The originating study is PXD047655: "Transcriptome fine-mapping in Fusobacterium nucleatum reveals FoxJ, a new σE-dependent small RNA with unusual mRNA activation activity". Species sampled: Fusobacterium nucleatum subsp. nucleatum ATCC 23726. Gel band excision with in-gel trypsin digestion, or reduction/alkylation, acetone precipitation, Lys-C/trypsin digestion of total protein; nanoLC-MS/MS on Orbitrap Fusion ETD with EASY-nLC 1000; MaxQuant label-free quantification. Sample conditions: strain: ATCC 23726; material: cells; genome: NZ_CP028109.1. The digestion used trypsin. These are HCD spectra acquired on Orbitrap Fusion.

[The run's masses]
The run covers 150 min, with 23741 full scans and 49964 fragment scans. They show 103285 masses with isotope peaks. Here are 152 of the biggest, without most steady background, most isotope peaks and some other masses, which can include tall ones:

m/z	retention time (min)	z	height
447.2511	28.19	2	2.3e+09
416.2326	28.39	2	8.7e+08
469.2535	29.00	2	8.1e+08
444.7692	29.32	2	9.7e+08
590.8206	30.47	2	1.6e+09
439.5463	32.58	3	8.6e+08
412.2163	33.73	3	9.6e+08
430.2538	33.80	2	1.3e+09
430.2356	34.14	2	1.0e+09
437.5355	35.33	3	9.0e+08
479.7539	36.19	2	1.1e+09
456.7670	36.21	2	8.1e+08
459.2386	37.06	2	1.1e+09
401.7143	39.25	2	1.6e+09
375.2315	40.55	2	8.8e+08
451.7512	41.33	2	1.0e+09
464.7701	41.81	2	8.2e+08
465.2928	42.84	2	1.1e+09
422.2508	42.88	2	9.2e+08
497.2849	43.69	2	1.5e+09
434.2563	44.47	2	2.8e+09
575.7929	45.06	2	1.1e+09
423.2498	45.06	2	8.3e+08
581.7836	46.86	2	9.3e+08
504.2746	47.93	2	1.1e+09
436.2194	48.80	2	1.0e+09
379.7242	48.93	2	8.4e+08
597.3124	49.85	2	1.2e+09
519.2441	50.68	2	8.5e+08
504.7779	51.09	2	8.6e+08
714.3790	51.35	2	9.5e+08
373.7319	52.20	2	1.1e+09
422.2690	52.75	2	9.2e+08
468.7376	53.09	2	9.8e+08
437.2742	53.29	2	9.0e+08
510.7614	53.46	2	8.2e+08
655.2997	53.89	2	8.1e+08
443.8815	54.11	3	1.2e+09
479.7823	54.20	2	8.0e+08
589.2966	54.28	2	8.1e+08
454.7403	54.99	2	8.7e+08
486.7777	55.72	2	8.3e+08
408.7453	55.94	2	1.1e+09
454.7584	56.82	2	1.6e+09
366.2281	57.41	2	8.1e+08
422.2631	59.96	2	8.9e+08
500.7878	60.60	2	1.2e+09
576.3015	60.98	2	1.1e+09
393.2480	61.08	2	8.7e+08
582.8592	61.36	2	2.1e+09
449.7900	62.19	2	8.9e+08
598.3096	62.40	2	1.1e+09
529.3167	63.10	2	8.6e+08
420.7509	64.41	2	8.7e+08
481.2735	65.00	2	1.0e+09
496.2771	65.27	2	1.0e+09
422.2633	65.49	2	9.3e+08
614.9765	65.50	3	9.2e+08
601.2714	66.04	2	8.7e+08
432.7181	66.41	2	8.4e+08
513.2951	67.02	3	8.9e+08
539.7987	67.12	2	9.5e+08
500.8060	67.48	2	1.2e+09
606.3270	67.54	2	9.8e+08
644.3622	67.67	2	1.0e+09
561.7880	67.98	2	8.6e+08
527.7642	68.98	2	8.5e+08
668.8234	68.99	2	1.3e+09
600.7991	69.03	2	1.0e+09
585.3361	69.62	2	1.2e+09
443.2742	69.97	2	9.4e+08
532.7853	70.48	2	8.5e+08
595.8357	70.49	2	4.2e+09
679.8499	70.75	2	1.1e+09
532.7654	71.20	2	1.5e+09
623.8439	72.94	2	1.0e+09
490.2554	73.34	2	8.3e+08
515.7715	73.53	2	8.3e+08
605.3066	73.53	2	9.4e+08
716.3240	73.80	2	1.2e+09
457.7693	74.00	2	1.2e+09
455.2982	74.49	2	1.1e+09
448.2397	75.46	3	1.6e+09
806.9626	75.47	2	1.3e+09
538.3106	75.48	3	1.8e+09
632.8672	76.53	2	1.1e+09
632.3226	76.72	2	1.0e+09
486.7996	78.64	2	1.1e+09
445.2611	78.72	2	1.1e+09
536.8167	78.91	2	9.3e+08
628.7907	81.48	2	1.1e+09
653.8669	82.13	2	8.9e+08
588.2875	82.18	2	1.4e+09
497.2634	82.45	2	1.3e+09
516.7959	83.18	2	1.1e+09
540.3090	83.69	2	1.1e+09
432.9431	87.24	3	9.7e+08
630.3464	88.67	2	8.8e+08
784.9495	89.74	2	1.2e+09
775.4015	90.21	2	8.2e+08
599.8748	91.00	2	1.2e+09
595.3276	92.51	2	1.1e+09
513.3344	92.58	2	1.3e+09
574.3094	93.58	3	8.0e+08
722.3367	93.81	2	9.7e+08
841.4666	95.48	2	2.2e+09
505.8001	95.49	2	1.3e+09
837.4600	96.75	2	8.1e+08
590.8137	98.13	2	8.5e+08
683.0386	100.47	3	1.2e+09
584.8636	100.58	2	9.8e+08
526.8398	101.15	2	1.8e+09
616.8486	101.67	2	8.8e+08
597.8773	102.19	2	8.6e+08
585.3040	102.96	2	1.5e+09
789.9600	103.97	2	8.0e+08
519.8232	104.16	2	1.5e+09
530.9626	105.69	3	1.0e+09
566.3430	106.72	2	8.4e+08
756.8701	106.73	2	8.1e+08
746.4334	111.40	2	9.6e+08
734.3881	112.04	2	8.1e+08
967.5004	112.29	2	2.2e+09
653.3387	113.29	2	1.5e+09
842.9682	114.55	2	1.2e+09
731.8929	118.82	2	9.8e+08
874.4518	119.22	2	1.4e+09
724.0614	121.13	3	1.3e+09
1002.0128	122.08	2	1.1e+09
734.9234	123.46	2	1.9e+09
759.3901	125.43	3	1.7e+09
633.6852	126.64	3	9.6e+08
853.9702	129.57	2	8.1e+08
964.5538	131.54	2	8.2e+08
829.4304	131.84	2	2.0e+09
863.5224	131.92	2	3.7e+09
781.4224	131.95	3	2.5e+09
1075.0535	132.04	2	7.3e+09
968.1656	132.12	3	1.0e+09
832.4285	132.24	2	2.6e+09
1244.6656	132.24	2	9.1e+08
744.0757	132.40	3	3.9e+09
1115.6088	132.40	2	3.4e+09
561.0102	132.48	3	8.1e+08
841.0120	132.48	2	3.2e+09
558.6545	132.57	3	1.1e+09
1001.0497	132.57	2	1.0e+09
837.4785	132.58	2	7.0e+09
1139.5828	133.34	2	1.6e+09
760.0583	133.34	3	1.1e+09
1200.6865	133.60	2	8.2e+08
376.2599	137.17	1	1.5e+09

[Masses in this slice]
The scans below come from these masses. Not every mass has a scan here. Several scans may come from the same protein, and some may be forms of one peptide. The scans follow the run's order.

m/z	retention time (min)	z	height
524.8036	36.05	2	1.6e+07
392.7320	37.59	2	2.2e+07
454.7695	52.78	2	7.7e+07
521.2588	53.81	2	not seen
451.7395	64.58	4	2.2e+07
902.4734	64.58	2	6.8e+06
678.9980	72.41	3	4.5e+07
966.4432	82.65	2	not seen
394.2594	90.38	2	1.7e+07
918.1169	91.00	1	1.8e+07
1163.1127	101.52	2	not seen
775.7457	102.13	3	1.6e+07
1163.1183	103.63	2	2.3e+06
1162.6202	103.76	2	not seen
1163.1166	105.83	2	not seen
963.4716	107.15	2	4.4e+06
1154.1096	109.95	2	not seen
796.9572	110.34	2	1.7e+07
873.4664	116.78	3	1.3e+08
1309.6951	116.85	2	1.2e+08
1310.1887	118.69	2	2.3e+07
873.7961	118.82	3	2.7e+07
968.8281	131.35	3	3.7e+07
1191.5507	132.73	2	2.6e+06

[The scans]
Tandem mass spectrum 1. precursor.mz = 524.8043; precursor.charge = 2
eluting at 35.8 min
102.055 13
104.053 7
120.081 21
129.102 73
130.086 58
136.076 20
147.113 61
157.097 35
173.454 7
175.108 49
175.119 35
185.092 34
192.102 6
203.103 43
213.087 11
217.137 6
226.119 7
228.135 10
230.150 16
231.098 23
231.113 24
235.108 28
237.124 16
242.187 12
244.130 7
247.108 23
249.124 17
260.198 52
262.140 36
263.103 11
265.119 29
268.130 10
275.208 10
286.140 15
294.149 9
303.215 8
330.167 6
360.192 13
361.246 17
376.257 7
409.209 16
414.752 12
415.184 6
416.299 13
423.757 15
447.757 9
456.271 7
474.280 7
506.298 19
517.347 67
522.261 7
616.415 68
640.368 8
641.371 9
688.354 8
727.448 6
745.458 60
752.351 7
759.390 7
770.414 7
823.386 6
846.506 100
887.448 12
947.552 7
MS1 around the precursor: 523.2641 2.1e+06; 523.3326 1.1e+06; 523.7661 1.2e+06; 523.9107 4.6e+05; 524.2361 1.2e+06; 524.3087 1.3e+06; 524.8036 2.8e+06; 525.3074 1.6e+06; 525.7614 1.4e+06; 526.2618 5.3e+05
Proposed peptides:
1) TTTEVTLKR - 99%
From: MORN repeat protein (HMPREF0397_2085, D5RFV0)
Peak assignments:
102.055 → imm. E
175.108 → a2
175.119 → y1
185.092 → b2-H2O
203.103 → b2
286.140 → b3-H2O
303.215 → y2
330.167 → internal-TEV
414.752 → y7-H2O²⁺
415.184 → b4-H2O
416.299 → y3
423.757 → y7²⁺
474.280 → y8²⁺
517.347 → y4
616.415 → y5
727.448 → y6-H2O
745.458 → y6
846.506 → y7
947.552 → y8
Likely co-fragmented peptide: VGAATEVEM(ox)K, 2+, precursor 525.76. Ions: y1 147.113, b2 157.097, b3 228.135, y2 294.149, y4 522.261, y6 752.351, y7 823.386

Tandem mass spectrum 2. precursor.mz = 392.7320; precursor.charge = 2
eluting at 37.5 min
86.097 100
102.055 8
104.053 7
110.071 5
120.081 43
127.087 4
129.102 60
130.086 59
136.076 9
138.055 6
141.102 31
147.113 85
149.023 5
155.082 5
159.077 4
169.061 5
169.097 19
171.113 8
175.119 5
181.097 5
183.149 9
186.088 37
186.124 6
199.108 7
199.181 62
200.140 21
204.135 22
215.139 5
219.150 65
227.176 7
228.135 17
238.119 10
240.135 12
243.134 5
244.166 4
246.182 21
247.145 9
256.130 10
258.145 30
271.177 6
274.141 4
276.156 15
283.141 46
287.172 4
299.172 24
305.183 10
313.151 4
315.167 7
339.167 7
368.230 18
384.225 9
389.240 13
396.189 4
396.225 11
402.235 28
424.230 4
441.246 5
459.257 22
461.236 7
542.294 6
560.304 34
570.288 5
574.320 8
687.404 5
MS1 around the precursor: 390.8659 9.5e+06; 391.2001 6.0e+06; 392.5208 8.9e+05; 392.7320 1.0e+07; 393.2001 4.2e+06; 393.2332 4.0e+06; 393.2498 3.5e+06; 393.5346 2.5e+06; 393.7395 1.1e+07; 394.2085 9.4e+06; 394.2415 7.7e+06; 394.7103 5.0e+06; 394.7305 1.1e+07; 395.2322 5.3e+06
Proposed peptides:
1) PANIIEK - 85%
Peak assignments:
86.097 → imm. L/I
102.055 → imm. E
129.102 → y1-H2O
130.086 → y1-NH3
141.102 → a2
147.113 → y1
169.097 → b2
258.145 → y2-H2O
276.156 → y2
283.141 → b3
299.172 → internal-ANI
368.230 → a4
389.240 → y3
396.225 → b4
687.404 → y6

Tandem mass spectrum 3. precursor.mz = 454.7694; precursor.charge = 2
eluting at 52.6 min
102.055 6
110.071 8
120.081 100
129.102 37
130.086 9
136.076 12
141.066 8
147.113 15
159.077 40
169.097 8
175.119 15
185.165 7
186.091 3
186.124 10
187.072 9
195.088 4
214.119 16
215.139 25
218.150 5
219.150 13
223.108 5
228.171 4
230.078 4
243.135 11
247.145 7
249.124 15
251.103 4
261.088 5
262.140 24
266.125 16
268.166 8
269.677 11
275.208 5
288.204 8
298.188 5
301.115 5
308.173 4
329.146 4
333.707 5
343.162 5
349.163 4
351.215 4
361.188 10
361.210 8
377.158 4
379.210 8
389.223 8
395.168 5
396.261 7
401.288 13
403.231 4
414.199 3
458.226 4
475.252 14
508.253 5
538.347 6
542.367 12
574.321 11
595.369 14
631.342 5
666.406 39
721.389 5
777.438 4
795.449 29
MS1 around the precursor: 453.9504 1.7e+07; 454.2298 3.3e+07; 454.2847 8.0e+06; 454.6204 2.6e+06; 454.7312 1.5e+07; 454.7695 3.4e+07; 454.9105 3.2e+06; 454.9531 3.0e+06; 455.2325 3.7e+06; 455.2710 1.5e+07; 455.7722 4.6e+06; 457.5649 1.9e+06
Proposed peptides:
1) IEAGHILR - 99%
From: Phosphate acetyltransferase (pta, D5RD20)
Peak assignments:
102.055 → imm. E
110.071 → imm. H
175.119 → y1
215.139 → a2
243.135 → b2
266.125 → internal-AGH
269.677 → y4²⁺
288.204 → y2
298.188 → y5²⁺
308.173 → internal-GHI
333.707 → y6²⁺
379.210 → internal-AGHI
389.223 → y7-H2O²⁺
395.168 → internal-EAGH
401.288 → y3
508.253 → b5
538.347 → y4
595.369 → y5
666.406 → y6
777.438 → y7-H2O
795.449 → y7

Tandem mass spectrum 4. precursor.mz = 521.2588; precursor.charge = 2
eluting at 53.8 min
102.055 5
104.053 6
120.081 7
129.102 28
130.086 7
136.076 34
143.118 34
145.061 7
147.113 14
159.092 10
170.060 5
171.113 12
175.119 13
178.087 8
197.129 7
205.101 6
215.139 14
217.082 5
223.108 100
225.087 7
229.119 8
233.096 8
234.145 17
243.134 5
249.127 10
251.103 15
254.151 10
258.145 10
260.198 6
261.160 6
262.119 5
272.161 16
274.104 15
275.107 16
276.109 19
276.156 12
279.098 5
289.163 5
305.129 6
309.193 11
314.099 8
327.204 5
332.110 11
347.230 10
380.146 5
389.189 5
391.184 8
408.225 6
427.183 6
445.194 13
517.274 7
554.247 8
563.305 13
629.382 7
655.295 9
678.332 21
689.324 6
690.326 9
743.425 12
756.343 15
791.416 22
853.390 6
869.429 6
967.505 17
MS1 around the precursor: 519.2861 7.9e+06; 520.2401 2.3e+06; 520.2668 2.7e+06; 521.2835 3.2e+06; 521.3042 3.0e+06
Proposed peptides:
1) SYIDSEISK - 99%
From: MORN repeat protein (HMPREF0397_2085, D5RFV0)
Peak assignments:
102.055 → imm. E
129.102 → y1-H2O
130.086 → y1-NH3
136.076 → imm. Y
147.113 → y1
223.108 → a2
233.096 → b2-H2O
234.145 → y2
251.103 → b2
314.099 → internal-DSE-H2O
332.110 → internal-DSE
347.230 → y3
445.194 → internal-IDSE
563.305 → y5
678.332 → y6
791.416 → y7
Likely co-fragmented peptide: GIITTYDEK, 2+, precursor 520.27. Ions: b2 171.113, y2 276.156, y3 391.184, y4 554.247, y5 655.295, y6 756.343, y7 869.429

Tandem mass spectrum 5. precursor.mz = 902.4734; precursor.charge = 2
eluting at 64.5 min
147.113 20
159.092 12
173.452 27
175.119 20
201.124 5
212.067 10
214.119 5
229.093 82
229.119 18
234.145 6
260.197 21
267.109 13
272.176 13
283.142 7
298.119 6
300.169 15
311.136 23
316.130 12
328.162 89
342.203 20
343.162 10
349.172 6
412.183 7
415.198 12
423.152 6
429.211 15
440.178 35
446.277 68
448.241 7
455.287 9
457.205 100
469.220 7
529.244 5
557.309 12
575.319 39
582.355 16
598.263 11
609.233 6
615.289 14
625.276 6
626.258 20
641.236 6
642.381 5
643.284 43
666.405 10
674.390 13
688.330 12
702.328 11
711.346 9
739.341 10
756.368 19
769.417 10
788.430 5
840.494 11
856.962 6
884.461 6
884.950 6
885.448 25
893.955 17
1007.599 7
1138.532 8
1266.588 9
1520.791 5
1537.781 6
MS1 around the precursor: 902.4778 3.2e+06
Against scan 3, the neutral mass is about 895.41 Da heavier. Recurring here: that scan's y1 and y6. Moved by the same mass: scan 3's b2 to 1138.532 (b9 here).
Proposed peptides:
1) HEC(cam)VDRVIEAGHILR - 90%
From: Phosphate acetyltransferase (pta, D5RD20)
Peak assignments:
175.119 → y1
267.109 → b2
582.355 → y10²⁺
641.236 → b5
666.405 → y6
702.328 → b12²⁺
769.417 → y13²⁺
893.955 → p-NH3²⁺
1007.599 → y9
1138.532 → b9
1266.588 → b11
1520.791 → y13-NH3

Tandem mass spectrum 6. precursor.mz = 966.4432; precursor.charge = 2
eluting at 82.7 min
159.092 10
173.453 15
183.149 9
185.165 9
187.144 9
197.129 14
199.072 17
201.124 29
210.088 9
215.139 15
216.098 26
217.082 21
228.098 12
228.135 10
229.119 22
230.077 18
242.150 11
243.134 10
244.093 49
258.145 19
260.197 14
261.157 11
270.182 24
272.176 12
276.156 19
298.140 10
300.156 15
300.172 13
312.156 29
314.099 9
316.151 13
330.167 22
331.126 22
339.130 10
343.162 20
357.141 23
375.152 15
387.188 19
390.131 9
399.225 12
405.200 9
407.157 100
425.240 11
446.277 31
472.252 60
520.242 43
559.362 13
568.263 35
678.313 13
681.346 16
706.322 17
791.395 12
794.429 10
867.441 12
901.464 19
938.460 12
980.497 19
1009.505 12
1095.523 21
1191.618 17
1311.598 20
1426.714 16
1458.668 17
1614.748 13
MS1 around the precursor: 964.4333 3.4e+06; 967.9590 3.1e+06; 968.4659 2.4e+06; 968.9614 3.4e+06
Proposed peptides:
1) ASSEVFSEN(deam)GELLYEEK - 99%
From: MORN repeat protein (HMPREF0397_2085, D5RFV0)
Peak assignments:
228.098 → b3-H2O
258.145 → y2-H2O
276.156 → y2
298.140 → internal-SEV-H2O
300.156 → internal-GEL
316.151 → internal-SEV
357.141 → b4-H2O
375.152 → b4
387.188 → y3-H2O
405.200 → y3
568.263 → y4
681.346 → y5
794.429 → y6
980.497 → y8
1095.523 → y9
1311.598 → y11
1458.668 → y12

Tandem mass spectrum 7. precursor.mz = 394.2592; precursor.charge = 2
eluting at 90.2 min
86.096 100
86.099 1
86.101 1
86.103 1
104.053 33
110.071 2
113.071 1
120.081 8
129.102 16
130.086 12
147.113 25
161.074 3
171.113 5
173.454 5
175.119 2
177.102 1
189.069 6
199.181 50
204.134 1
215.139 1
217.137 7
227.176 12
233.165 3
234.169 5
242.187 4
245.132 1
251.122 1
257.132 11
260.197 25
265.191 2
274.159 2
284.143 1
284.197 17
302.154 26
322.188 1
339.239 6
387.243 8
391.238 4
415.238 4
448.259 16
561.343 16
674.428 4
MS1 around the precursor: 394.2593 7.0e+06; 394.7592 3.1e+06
Proposed peptides:
1) LLLGMIK - 99%
From: MORN repeat protein (HMPREF0397_2085, D5RFV0)
Peak assignments:
86.096 → imm. L/I
104.053 → imm. M
129.102 → y1-H2O
130.086 → y1-NH3
147.113 → y1
161.074 → internal-GM-CO
171.113 → internal-LG
189.069 → internal-GM
199.181 → a2
217.137 → internal-MI-CO
227.176 → b2
242.187 → y2-H2O
245.132 → internal-MI
260.197 → y2
284.197 → internal-LLG
302.154 → internal-LGM
391.238 → y3
415.238 → internal-LLGM
448.259 → y4
561.343 → y5
674.428 → y6

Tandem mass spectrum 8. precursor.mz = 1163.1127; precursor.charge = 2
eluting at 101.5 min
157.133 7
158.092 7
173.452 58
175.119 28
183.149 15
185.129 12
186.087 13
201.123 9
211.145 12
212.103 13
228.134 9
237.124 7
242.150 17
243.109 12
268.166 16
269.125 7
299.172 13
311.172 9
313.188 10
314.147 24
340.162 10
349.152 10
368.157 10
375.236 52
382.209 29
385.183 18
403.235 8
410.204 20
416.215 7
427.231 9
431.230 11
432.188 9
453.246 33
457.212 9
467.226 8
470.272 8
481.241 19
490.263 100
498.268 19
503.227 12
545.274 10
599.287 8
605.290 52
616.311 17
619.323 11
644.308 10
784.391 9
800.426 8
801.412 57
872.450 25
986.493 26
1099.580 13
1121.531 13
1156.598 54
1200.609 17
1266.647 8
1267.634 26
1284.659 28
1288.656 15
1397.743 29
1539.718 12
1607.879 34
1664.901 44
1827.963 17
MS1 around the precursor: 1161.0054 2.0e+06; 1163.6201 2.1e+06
Proposed peptides:
1) LAGANAYGPIIQGLNAPVN(deam)DLSR - 99%
From: Phosphate acetyltransferase (pta, D5RD20)
Peak assignments:
157.133 → a2
158.092 → y1-NH3
175.119 → y1
183.149 → internal-PI-CO
185.129 → b2
186.087 → internal-AN
201.123 → internal-LS
211.145 → internal-PI
228.134 → internal-LN
242.150 → b3
243.109 → internal-GAN
268.166 → internal-GPI
299.172 → internal-IQG
313.188 → b4
314.147 → internal-AGAN
349.152 → internal-NAY
375.236 → y3
382.209 → internal-NAPV
410.204 → b5-NH3
427.231 → b5
431.230 → internal-YGPI
470.272 → a6
481.241 → b6-NH3
490.263 → y4
498.268 → b6
605.290 → y5
644.308 → b7-NH3
784.391 → y7-NH3
801.412 → y7
872.450 → y8
986.493 → y9
1099.580 → y10
1156.598 → y11
1266.647 → y12-H2O
1267.634 → y12-NH3
1284.659 → y12
1397.743 → y13
1607.879 → y15
1664.901 → y16
1827.963 → y17

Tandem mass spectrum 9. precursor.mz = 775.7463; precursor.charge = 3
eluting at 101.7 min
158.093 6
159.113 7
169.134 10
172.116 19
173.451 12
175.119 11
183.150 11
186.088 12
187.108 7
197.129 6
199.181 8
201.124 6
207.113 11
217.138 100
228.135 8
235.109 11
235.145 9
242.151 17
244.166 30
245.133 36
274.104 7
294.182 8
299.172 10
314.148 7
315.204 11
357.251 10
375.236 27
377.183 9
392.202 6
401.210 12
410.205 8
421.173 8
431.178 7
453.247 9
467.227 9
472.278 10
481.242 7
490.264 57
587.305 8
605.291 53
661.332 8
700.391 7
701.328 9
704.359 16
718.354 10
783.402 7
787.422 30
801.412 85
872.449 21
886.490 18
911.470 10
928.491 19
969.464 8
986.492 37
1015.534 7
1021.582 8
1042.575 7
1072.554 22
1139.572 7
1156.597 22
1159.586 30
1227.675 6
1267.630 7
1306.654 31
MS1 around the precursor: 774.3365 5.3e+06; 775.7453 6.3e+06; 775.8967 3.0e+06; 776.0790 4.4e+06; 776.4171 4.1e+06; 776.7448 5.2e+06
The same neutral mass as scan 8, in a different charge state and at about the same time. Shared peaks include that scan's y1, y3, y4, y5, y7, y8, y9 and y11.
Proposed peptides:
1) LAGANAYGPIIQGLNAPVN(deam)DLSR - 99%
From: Phosphate acetyltransferase (pta, D5RD20)
Peak assignments:
158.093 → y1-NH3
169.134 → internal-PV-CO
175.119 → y1
186.088 → internal-AN
197.129 → internal-PV
201.124 → internal-LS
207.113 → internal-AY-CO
228.135 → internal-LN
235.109 → internal-AY
242.151 → b3
299.172 → internal-IQG
314.148 → internal-AGAN
375.236 → y3
392.202 → y7-H2O²⁺
401.210 → y7²⁺
410.205 → b5-NH3
431.178 → internal-N(deam)DLS
481.242 → b6-NH3
490.264 → y4
605.291 → y5
661.332 → b7
701.328 → b8-NH3
704.359 → y6
718.354 → b8
783.402 → y7-H2O
801.412 → y7
872.449 → y8
911.470 → b10-NH3
928.491 → b10
969.464 → y9-NH3
986.492 → y9
1139.572 → y11-NH3
1156.597 → y11
1267.630 → y12-NH3

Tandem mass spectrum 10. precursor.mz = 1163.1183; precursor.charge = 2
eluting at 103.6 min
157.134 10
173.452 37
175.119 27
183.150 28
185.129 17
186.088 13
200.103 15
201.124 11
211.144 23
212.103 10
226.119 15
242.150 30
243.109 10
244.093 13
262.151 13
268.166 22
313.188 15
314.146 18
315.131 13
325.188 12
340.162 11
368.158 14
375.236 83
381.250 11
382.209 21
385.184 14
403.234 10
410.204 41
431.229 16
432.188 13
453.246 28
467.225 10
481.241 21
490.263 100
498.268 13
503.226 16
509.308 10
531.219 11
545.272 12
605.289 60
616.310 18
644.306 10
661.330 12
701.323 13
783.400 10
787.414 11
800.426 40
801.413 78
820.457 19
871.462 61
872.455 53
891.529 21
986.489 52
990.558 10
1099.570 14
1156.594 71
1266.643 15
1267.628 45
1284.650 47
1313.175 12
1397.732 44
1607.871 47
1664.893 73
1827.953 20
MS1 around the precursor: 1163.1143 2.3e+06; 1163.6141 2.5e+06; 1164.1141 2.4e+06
Same neutral mass as scan 9, at another charge, but 2 min later. The peaks in common include scan 9's y1, y3, y4, y5, y7, y8, y9 and y11.
Proposed peptides:
1) LAGANAYGPIIQGLNAPVN(deam)DLSR - 85%
2) LAGANAYGPIIQGLN(deam)APVNDLSR - 10%
The doubt is over which residue is modified.
From: Phosphate acetyltransferase (pta, D5RD20)
Peak assignments under the best match:
157.134 → a2
175.119 → y1
183.150 → internal-PI-CO
185.129 → b2
186.088 → internal-AN
200.103 → internal-AGA
201.124 → internal-LS
211.144 → internal-PI
242.150 → b3
243.109 → internal-GAN
262.151 → y2
268.166 → internal-GPI
313.188 → b4
314.146 → internal-AGAN
375.236 → y3
381.250 → internal-GPII
382.209 → internal-NAPV
410.204 → b5-NH3
431.229 → internal-YGPI
481.241 → b6-NH3
490.263 → y4
498.268 → b6
509.308 → internal-PIIQG
605.289 → y5
644.306 → b7-NH3
661.330 → b7
701.323 → b8-NH3
783.400 → y7-H2O
801.413 → y7
872.455 → y8
986.489 → y9
1099.570 → y10
1156.594 → y11
1266.643 → y12-H2O
1267.628 → y12-NH3
1284.650 → y12
1397.732 → y13
1607.871 → y15
1664.893 → y16
1827.953 → y17

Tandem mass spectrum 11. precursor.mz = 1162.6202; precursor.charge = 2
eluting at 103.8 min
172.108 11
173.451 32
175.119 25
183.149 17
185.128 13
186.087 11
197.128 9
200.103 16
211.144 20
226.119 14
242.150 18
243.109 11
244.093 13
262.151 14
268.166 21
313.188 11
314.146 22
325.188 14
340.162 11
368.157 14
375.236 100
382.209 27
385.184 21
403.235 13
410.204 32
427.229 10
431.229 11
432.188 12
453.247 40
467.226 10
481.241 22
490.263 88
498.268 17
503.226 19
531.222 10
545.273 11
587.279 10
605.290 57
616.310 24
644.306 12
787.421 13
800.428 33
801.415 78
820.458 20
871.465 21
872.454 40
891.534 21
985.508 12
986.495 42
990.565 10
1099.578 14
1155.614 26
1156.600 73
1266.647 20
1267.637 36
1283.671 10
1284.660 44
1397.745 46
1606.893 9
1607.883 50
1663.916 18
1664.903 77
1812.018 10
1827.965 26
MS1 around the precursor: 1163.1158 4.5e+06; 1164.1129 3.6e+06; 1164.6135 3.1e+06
Compared with scan 8, this peptide measures about 0.98 Da lighter. The peaks in common include that scan's b2, b3, b4, b5, b6, y1, y3 and y4. Shifted by that mass: that scan's y7 to 800.428, y8 to 871.465, y9 to 985.508, y11 to 1155.614, y12 to 1283.671.
Proposed peptides:
1) LAGANAYGPIIQGLNAPVNDLSR - 99%
From: Phosphate acetyltransferase (pta, D5RD20)
Peak assignments:
175.119 → y1
185.128 → b2
200.103 → internal-AGA
242.150 → b3
243.109 → internal-GAN
262.151 → y2
268.166 → internal-GPI
313.188 → b4
314.146 → internal-AGAN
375.236 → y3
382.209 → internal-NAPV
410.204 → b5-NH3
427.229 → b5
431.229 → internal-YGPI
481.241 → b6-NH3
490.263 → y4
498.268 → b6
587.279 → y5-NH3
644.306 → b7-NH3
800.428 → y7
871.465 → y8
985.508 → y9
1155.614 → y11
1266.647 → y12-NH3
1283.671 → y12
1606.893 → y15
1663.916 → y16

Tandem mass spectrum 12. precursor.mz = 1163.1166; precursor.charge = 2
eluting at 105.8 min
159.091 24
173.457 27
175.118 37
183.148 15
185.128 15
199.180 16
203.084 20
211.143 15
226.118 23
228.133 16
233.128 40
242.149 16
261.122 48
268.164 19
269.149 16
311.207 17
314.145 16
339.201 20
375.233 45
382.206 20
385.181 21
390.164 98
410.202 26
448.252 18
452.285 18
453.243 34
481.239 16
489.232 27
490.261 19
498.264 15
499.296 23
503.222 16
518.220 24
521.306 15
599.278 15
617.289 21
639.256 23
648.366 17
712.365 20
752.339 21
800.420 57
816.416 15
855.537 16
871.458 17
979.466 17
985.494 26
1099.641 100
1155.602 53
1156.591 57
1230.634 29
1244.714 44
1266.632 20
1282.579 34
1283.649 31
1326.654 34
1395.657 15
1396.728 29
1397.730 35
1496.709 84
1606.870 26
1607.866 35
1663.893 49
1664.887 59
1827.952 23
Proposed peptides:
1) LAGANAYGPIIQ(deam)GLNAPVNDLSR - 45%
2) LAGANAYGPIIQGLN(deam)APVNDLSR - 15%
The doubt is over which residue is modified.
From: Phosphate acetyltransferase (pta, D5RD20), if the peptide is right
Peak assignments under the best match:
175.118 → y1
185.128 → b2
242.149 → b3
268.164 → internal-GPI
314.145 → internal-AGAN
375.233 → y3
382.206 → internal-NAPV
410.202 → b5-NH3
481.239 → b6-NH3
490.261 → y4
498.264 → b6
800.420 → y7
871.458 → y8
985.494 → y9
1155.602 → y11
1266.632 → y12-H2O
1397.730 → y13
1607.866 → y15
1664.887 → y16
1827.952 → y17

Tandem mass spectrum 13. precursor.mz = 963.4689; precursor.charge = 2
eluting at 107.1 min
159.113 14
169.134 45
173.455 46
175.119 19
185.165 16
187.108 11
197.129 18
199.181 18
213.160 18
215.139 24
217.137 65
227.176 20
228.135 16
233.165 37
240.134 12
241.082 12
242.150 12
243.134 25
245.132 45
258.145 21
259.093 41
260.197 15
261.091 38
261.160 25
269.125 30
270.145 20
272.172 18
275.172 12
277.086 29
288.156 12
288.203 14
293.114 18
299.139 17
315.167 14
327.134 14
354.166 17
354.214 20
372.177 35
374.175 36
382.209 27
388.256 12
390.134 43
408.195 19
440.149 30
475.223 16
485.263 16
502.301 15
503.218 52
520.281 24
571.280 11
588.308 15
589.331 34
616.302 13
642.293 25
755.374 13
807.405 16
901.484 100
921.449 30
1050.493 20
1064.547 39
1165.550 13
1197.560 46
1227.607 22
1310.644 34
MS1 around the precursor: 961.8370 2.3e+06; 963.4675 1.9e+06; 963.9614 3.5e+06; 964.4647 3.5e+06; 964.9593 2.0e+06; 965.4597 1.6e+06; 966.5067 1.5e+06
Proposed peptides:
1) LMEEIIFENSMSNLQK - 99%
From: MORN repeat protein (HMPREF0397_2085, D5RFV0)
Peak assignments:
217.137 → a2
245.132 → b2
258.145 → y2-NH3
275.172 → y2
315.167 → internal-SNL
354.166 → internal-EEI-H2O
372.177 → internal-EEI
374.175 → b3
388.256 → y3
390.134 → internal-MEE
475.223 → a4
485.263 → internal-EEII
502.301 → y4
503.218 → b4
588.308 → a5
589.331 → y5
616.302 → b5
807.405 → y7
921.449 → y8
1050.493 → y9
1197.560 → y10
1310.644 → y11

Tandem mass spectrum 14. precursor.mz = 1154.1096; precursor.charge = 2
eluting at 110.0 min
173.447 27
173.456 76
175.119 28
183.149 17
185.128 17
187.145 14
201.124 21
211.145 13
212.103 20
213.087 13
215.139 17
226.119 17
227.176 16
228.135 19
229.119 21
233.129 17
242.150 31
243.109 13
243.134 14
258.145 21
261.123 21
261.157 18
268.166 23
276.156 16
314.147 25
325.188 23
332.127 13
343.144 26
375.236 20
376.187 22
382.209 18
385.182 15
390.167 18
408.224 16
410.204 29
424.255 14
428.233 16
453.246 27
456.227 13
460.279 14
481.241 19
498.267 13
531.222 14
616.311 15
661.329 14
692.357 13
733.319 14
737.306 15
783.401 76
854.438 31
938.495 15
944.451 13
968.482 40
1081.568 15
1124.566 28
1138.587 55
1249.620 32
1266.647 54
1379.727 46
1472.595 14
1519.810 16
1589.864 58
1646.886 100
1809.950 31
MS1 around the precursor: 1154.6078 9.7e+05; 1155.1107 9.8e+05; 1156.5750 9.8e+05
Against scan 11, the neutral mass is about 17.02 Da lighter. The peaks in common include scan 11's b2, b3, b6, y1 and y3. Moved by the same mass: scan 11's y7 to 783.401, y8 to 854.438, y9 to 968.482, y11 to 1138.587, y12 to 1266.647.
Proposed peptides:
1) LAGANAYGPIIQGLNAPVN(-nh3)DLSR - 70%
From: Phosphate acetyltransferase (pta, D5RD20), if the peptide is right
Peak assignments:
175.119 → y1
183.149 → internal-PI-CO
185.128 → b2
201.124 → internal-LS
211.145 → internal-PI
227.176 → internal-II
228.135 → internal-LN
229.119 → internal-DL
242.150 → b3
243.109 → internal-GAN
268.166 → internal-GPI
314.147 → internal-AGAN
375.236 → y3
382.209 → internal-NAPV
410.204 → b5-NH3
481.241 → b6-NH3
498.267 → b6
661.329 → b7
783.401 → y7
854.438 → y8
968.482 → y9
1081.568 → y10
1138.587 → y11
1249.620 → y12-NH3
1266.647 → y12
1379.727 → y13
1589.864 → y15
1646.886 → y16
1809.950 → y17

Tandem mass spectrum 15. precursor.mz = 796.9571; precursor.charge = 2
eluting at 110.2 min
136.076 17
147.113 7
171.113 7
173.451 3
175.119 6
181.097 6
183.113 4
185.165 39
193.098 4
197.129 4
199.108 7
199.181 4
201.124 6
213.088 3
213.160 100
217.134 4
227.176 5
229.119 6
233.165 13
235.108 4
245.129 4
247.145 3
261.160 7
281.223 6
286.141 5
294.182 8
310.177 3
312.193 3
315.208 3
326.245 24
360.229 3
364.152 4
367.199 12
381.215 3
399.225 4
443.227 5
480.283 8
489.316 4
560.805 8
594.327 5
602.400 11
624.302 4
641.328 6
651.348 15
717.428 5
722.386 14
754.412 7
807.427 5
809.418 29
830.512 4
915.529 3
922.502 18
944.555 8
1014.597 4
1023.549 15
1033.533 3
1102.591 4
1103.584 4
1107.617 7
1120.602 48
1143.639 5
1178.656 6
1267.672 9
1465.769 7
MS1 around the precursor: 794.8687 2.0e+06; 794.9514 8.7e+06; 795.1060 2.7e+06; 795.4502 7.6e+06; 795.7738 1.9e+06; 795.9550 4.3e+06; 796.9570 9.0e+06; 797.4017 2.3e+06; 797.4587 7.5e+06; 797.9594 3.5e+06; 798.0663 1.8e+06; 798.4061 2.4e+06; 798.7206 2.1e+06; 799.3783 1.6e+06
Proposed peptides:
1) VLIFPTLSAGNIGYK - 99%
From: Phosphate acetyltransferase (pta, D5RD20)
Peak assignments:
136.076 → imm. Y
147.113 → y1
171.113 → internal-IG
181.097 → internal-PT-H2O
183.113 → internal-LS-H2O
185.165 → a2
199.108 → internal-PT
199.181 → internal-LI-CO
201.124 → internal-LS
213.160 → b2
217.134 → internal-FP-CO
227.176 → internal-LI
233.165 → internal-IF-CO
245.129 → internal-FP
261.160 → internal-IF
294.182 → internal-PTL-H2O
310.177 → y2
312.193 → internal-PTL
326.245 → b3
367.199 → y3
399.225 → internal-PTLS
480.283 → y4
560.805 → y11²⁺
594.327 → y5
651.348 → y6
722.386 → y7
809.418 → y8
922.502 → y9
1023.549 → y10
1102.591 → y11-H2O
1103.584 → y11-NH3
1120.602 → y11
1267.672 → y12

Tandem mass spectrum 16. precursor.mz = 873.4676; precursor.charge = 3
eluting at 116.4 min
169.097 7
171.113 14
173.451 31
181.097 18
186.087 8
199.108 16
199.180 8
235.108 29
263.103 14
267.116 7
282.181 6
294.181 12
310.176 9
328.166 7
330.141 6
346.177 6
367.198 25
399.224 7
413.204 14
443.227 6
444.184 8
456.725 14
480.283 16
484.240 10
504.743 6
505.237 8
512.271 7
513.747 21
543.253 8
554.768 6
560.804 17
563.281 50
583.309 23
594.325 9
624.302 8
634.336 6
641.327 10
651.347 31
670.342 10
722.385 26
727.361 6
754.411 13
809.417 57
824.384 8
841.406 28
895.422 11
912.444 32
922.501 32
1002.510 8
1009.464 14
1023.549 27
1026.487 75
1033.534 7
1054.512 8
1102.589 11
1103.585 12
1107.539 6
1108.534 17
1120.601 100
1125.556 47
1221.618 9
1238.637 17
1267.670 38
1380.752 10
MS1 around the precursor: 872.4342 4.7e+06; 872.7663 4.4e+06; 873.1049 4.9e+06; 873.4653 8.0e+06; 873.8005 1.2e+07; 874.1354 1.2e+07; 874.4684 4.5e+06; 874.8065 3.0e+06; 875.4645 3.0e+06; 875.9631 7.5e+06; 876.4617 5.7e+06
Relative to scan 15, this peptide measures about 1025.48 Da heavier. Recurring here: that scan's y6, y7, y8, y9, y10, y11, y11²⁺ and y12. Moved by the same mass: that scan's b2 to 1238.637 (b13 here).
Proposed peptides:
1) APLSDVSGNANVLIFPTLSAGNIGYK - 98%
From: Phosphate acetyltransferase (pta, D5RD20)
Peak assignments:
169.097 → b2
171.113 → internal-IG
181.097 → internal-PT-H2O
186.087 → internal-NA
199.108 → internal-PT
282.181 → b3
310.176 → y2
328.166 → internal-FPT-H2O
330.141 → internal-SGNA
346.177 → internal-FPT
367.198 → y3
399.224 → internal-PTLS
413.204 → internal-PLSD
480.283 → y4
484.240 → b5
512.271 → internal-PLSDV
560.804 → y11²⁺
583.309 → b6
594.325 → y5
634.336 → y12²⁺
651.347 → y6
670.342 → b7
722.385 → y7
727.361 → b8
809.417 → y8
824.384 → b9-NH3
841.406 → b9
895.422 → b10-NH3
912.444 → b10
922.501 → y9
1009.464 → b11-NH3
1023.549 → y10
1026.487 → b11
1102.589 → y11-H2O
1103.585 → y11-NH3
1107.539 → b12-H2O
1108.534 → b12-NH3
1120.601 → y11
1125.556 → b12
1221.618 → b13-NH3
1238.637 → b13
1267.670 → y12
1380.752 → y13

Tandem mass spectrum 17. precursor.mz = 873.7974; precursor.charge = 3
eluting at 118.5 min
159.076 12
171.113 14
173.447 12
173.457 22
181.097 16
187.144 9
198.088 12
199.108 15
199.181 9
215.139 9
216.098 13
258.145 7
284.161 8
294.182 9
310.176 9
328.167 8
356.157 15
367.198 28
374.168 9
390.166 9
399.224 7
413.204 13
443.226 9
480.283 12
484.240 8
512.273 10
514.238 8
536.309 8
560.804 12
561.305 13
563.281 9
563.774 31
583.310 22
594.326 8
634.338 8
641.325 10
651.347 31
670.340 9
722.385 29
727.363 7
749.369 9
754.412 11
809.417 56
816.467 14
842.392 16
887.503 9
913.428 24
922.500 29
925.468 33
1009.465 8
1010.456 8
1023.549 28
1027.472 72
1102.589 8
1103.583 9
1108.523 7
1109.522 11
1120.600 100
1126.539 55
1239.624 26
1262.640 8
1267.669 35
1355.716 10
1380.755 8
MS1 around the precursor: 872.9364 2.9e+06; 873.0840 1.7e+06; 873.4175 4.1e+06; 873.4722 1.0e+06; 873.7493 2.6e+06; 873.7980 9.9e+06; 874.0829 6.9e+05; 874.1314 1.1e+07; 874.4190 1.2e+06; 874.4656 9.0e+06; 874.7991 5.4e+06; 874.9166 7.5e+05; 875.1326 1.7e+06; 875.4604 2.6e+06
Relative to scan 16, the neutral mass is about 0.99 Da heavier. Shared peaks include scan 16's y8, y9, y10, y11, y11²⁺, y12, y12²⁺ and y13. Shifted by that mass: that scan's b9 to 842.392, b10 to 913.428, b11 to 1027.472, b12 to 1126.539, b13 to 1239.624.
Proposed peptides:
1) APLSDVSGN(deam)ANVLIFPTLSAGNIGYK - 98%
From: Phosphate acetyltransferase (pta, D5RD20)
Peak assignments:
159.076 → internal-SA
171.113 → internal-IG
181.097 → internal-PT-H2O
187.144 → internal-TL-CO
198.088 → internal-SAG-H2O
199.108 → internal-PT
215.139 → internal-TL
216.098 → internal-SAG
310.176 → y2
367.198 → y3
399.224 → internal-PTLS
413.204 → internal-PLSD
480.283 → y4
484.240 → b5
512.273 → y10²⁺
560.804 → y11²⁺
561.305 → y11²⁺ M+1
583.310 → b6
594.326 → y5
634.338 → y12²⁺
651.347 → y6
670.340 → b7
722.385 → y7
727.363 → b8
809.417 → y8
842.392 → b9
913.428 → b10
922.500 → y9
1009.465 → b11-H2O
1023.549 → y10
1027.472 → b11
1102.589 → y11-H2O
1103.583 → y11-NH3
1108.523 → b12-H2O
1109.522 → b12-NH3
1120.600 → y11
1126.539 → b12
1239.624 → b13
1267.669 → y12
1380.755 → y13

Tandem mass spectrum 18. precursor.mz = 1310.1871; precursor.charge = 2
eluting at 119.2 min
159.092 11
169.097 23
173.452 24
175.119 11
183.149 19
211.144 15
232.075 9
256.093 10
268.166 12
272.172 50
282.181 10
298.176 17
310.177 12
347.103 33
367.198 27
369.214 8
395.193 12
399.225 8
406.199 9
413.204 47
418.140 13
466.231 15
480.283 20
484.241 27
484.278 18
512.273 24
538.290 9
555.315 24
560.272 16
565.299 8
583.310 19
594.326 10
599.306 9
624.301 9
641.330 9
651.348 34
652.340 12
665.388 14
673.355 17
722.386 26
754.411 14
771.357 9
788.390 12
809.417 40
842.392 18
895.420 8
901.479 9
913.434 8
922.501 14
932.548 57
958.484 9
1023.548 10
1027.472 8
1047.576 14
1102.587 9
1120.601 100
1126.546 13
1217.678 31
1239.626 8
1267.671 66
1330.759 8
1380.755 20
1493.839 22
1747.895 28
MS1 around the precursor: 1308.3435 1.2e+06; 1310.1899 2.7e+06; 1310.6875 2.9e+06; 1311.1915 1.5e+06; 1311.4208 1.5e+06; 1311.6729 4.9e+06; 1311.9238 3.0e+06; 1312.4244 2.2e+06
Same neutral mass as scan 17, in a different charge state. Recurring here: that scan's y6, y7, y8, y9, y10, y11, y12 and y13.
Proposed peptides:
1) APLSDVSGN(deam)ANVLIFPTLSAGNIGYK - 95%
From: Phosphate acetyltransferase (pta, D5RD20)
Peak assignments:
169.097 → b2
183.149 → internal-PL-CO
211.144 → internal-PL
282.181 → b3
298.176 → internal-PLS
310.177 → y2
367.198 → y3
369.214 → b4
399.225 → internal-PTLS
413.204 → internal-PLSD
466.231 → b5-H2O
480.283 → y4
484.241 → b5
512.273 → internal-PLSDV
555.315 → a6
565.299 → b6-H2O
583.310 → b6
594.326 → y5
599.306 → internal-PLSDVS
651.348 → y6
722.386 → y7
809.417 → y8
842.392 → b9
895.420 → b10-H2O
913.434 → b10
922.501 → y9
1023.548 → y10
1027.472 → b11
1102.587 → y11-H2O
1120.601 → y11
1126.546 → b12
1239.626 → b13
1267.671 → y12
1380.755 → y13
1493.839 → y14

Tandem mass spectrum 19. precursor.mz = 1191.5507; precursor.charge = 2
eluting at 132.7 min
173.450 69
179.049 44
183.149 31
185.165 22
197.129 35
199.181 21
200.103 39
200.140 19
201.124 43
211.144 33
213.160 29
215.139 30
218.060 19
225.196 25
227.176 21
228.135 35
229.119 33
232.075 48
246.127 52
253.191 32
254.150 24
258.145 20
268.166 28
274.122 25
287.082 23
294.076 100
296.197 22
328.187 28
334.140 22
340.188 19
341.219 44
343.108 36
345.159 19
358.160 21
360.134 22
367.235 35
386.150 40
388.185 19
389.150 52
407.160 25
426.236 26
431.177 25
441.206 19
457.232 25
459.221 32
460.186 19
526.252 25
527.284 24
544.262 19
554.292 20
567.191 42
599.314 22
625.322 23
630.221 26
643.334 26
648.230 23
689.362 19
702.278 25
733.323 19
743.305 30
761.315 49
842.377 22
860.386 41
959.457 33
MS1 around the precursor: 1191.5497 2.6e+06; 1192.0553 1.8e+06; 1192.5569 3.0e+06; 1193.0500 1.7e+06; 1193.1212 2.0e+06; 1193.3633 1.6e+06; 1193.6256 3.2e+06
Proposed peptides:
1) GC(cam)SVEDIVVLTAITSAQAC(cam)IDC(cam) - 90%
From: Phosphate acetyltransferase (pta, D5RD20)
Peak assignments:
179.049 → y1
218.060 → b2
287.082 → b3-H2O
294.076 → y2
328.187 → internal-DIV
345.159 → internal-AC(cam)I
358.160 → internal-EDI
360.134 → internal-QAC(cam)
386.150 → b4-H2O
388.185 → internal-TSAQ
389.150 → y3-H2O
407.160 → y3
431.177 → internal-SVED
457.232 → internal-VEDI
460.186 → internal-AC(cam)ID
567.191 → y4
630.221 → b6-H2O
648.230 → b6
733.323 → a7
743.305 → b7-H2O
761.315 → b7
842.377 → b8-H2O
860.386 → b8
959.457 → b9

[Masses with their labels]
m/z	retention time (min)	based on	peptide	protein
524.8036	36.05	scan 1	TTTEVTLKR	MORN repeat protein (D5RFV0)
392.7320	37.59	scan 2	PANIIEK	-
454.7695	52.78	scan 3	IEAGHILR	pta
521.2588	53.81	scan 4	SYIDSEISK	MORN repeat protein (D5RFV0)
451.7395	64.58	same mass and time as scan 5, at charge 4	HEC(cam)VDRVIEAGHILR	pta
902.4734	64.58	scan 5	HEC(cam)VDRVIEAGHILR	pta
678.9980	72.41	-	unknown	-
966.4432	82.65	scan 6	ASSEVFSEN(deam)GELLYEEK	MORN repeat protein (D5RFV0)
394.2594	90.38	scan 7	LLLGMIK	MORN repeat protein (D5RFV0)
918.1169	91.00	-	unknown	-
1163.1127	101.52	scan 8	LAGANAYGPIIQGLNAPVN(deam)DLSR	pta
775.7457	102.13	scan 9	LAGANAYGPIIQGLNAPVN(deam)DLSR	pta
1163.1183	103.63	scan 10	LAGANAYGPIIQGLNAPVN(deam)DLSR (site uncertain)	pta
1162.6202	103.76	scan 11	LAGANAYGPIIQGLNAPVNDLSR	pta
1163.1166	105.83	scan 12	LAGANAYGPIIQ(deam)GLNAPVNDLSR (only a guess)	pta, if the peptide is right
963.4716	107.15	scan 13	LMEEIIFENSMSNLQK	MORN repeat protein (D5RFV0)
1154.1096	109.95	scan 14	LAGANAYGPIIQGLNAPVN(-nh3)DLSR (uncertain)	pta, if the peptide is right
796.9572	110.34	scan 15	VLIFPTLSAGNIGYK	pta
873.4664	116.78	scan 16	APLSDVSGNANVLIFPTLSAGNIGYK	pta
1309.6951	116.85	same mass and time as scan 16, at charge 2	APLSDVSGNANVLIFPTLSAGNIGYK	pta
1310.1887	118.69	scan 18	APLSDVSGN(deam)ANVLIFPTLSAGNIGYK	pta
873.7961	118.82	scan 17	APLSDVSGN(deam)ANVLIFPTLSAGNIGYK	pta
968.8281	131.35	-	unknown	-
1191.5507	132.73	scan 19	GC(cam)SVEDIVVLTAITSAQAC(cam)IDC(cam)	pta

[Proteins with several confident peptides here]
- Scans 1, 4, 6, 7 and 13: 5 peptides of MORN repeat protein (HMPREF0397_2085, D5RFV0). These scans cover residues 43-49, 84-100, 162-170, 194-202 and 256-271 of its 343 residues.
- Scans 3, 5, 8, 9, 10, 11, 15, 16, 17, 18 and 19: 6 peptides of Phosphate acetyltransferase (pta, D5RD20). These scans cover residues 219-233, 260-285 and 290-334 of its 334 residues. Scans 12 and 14 may belong here too.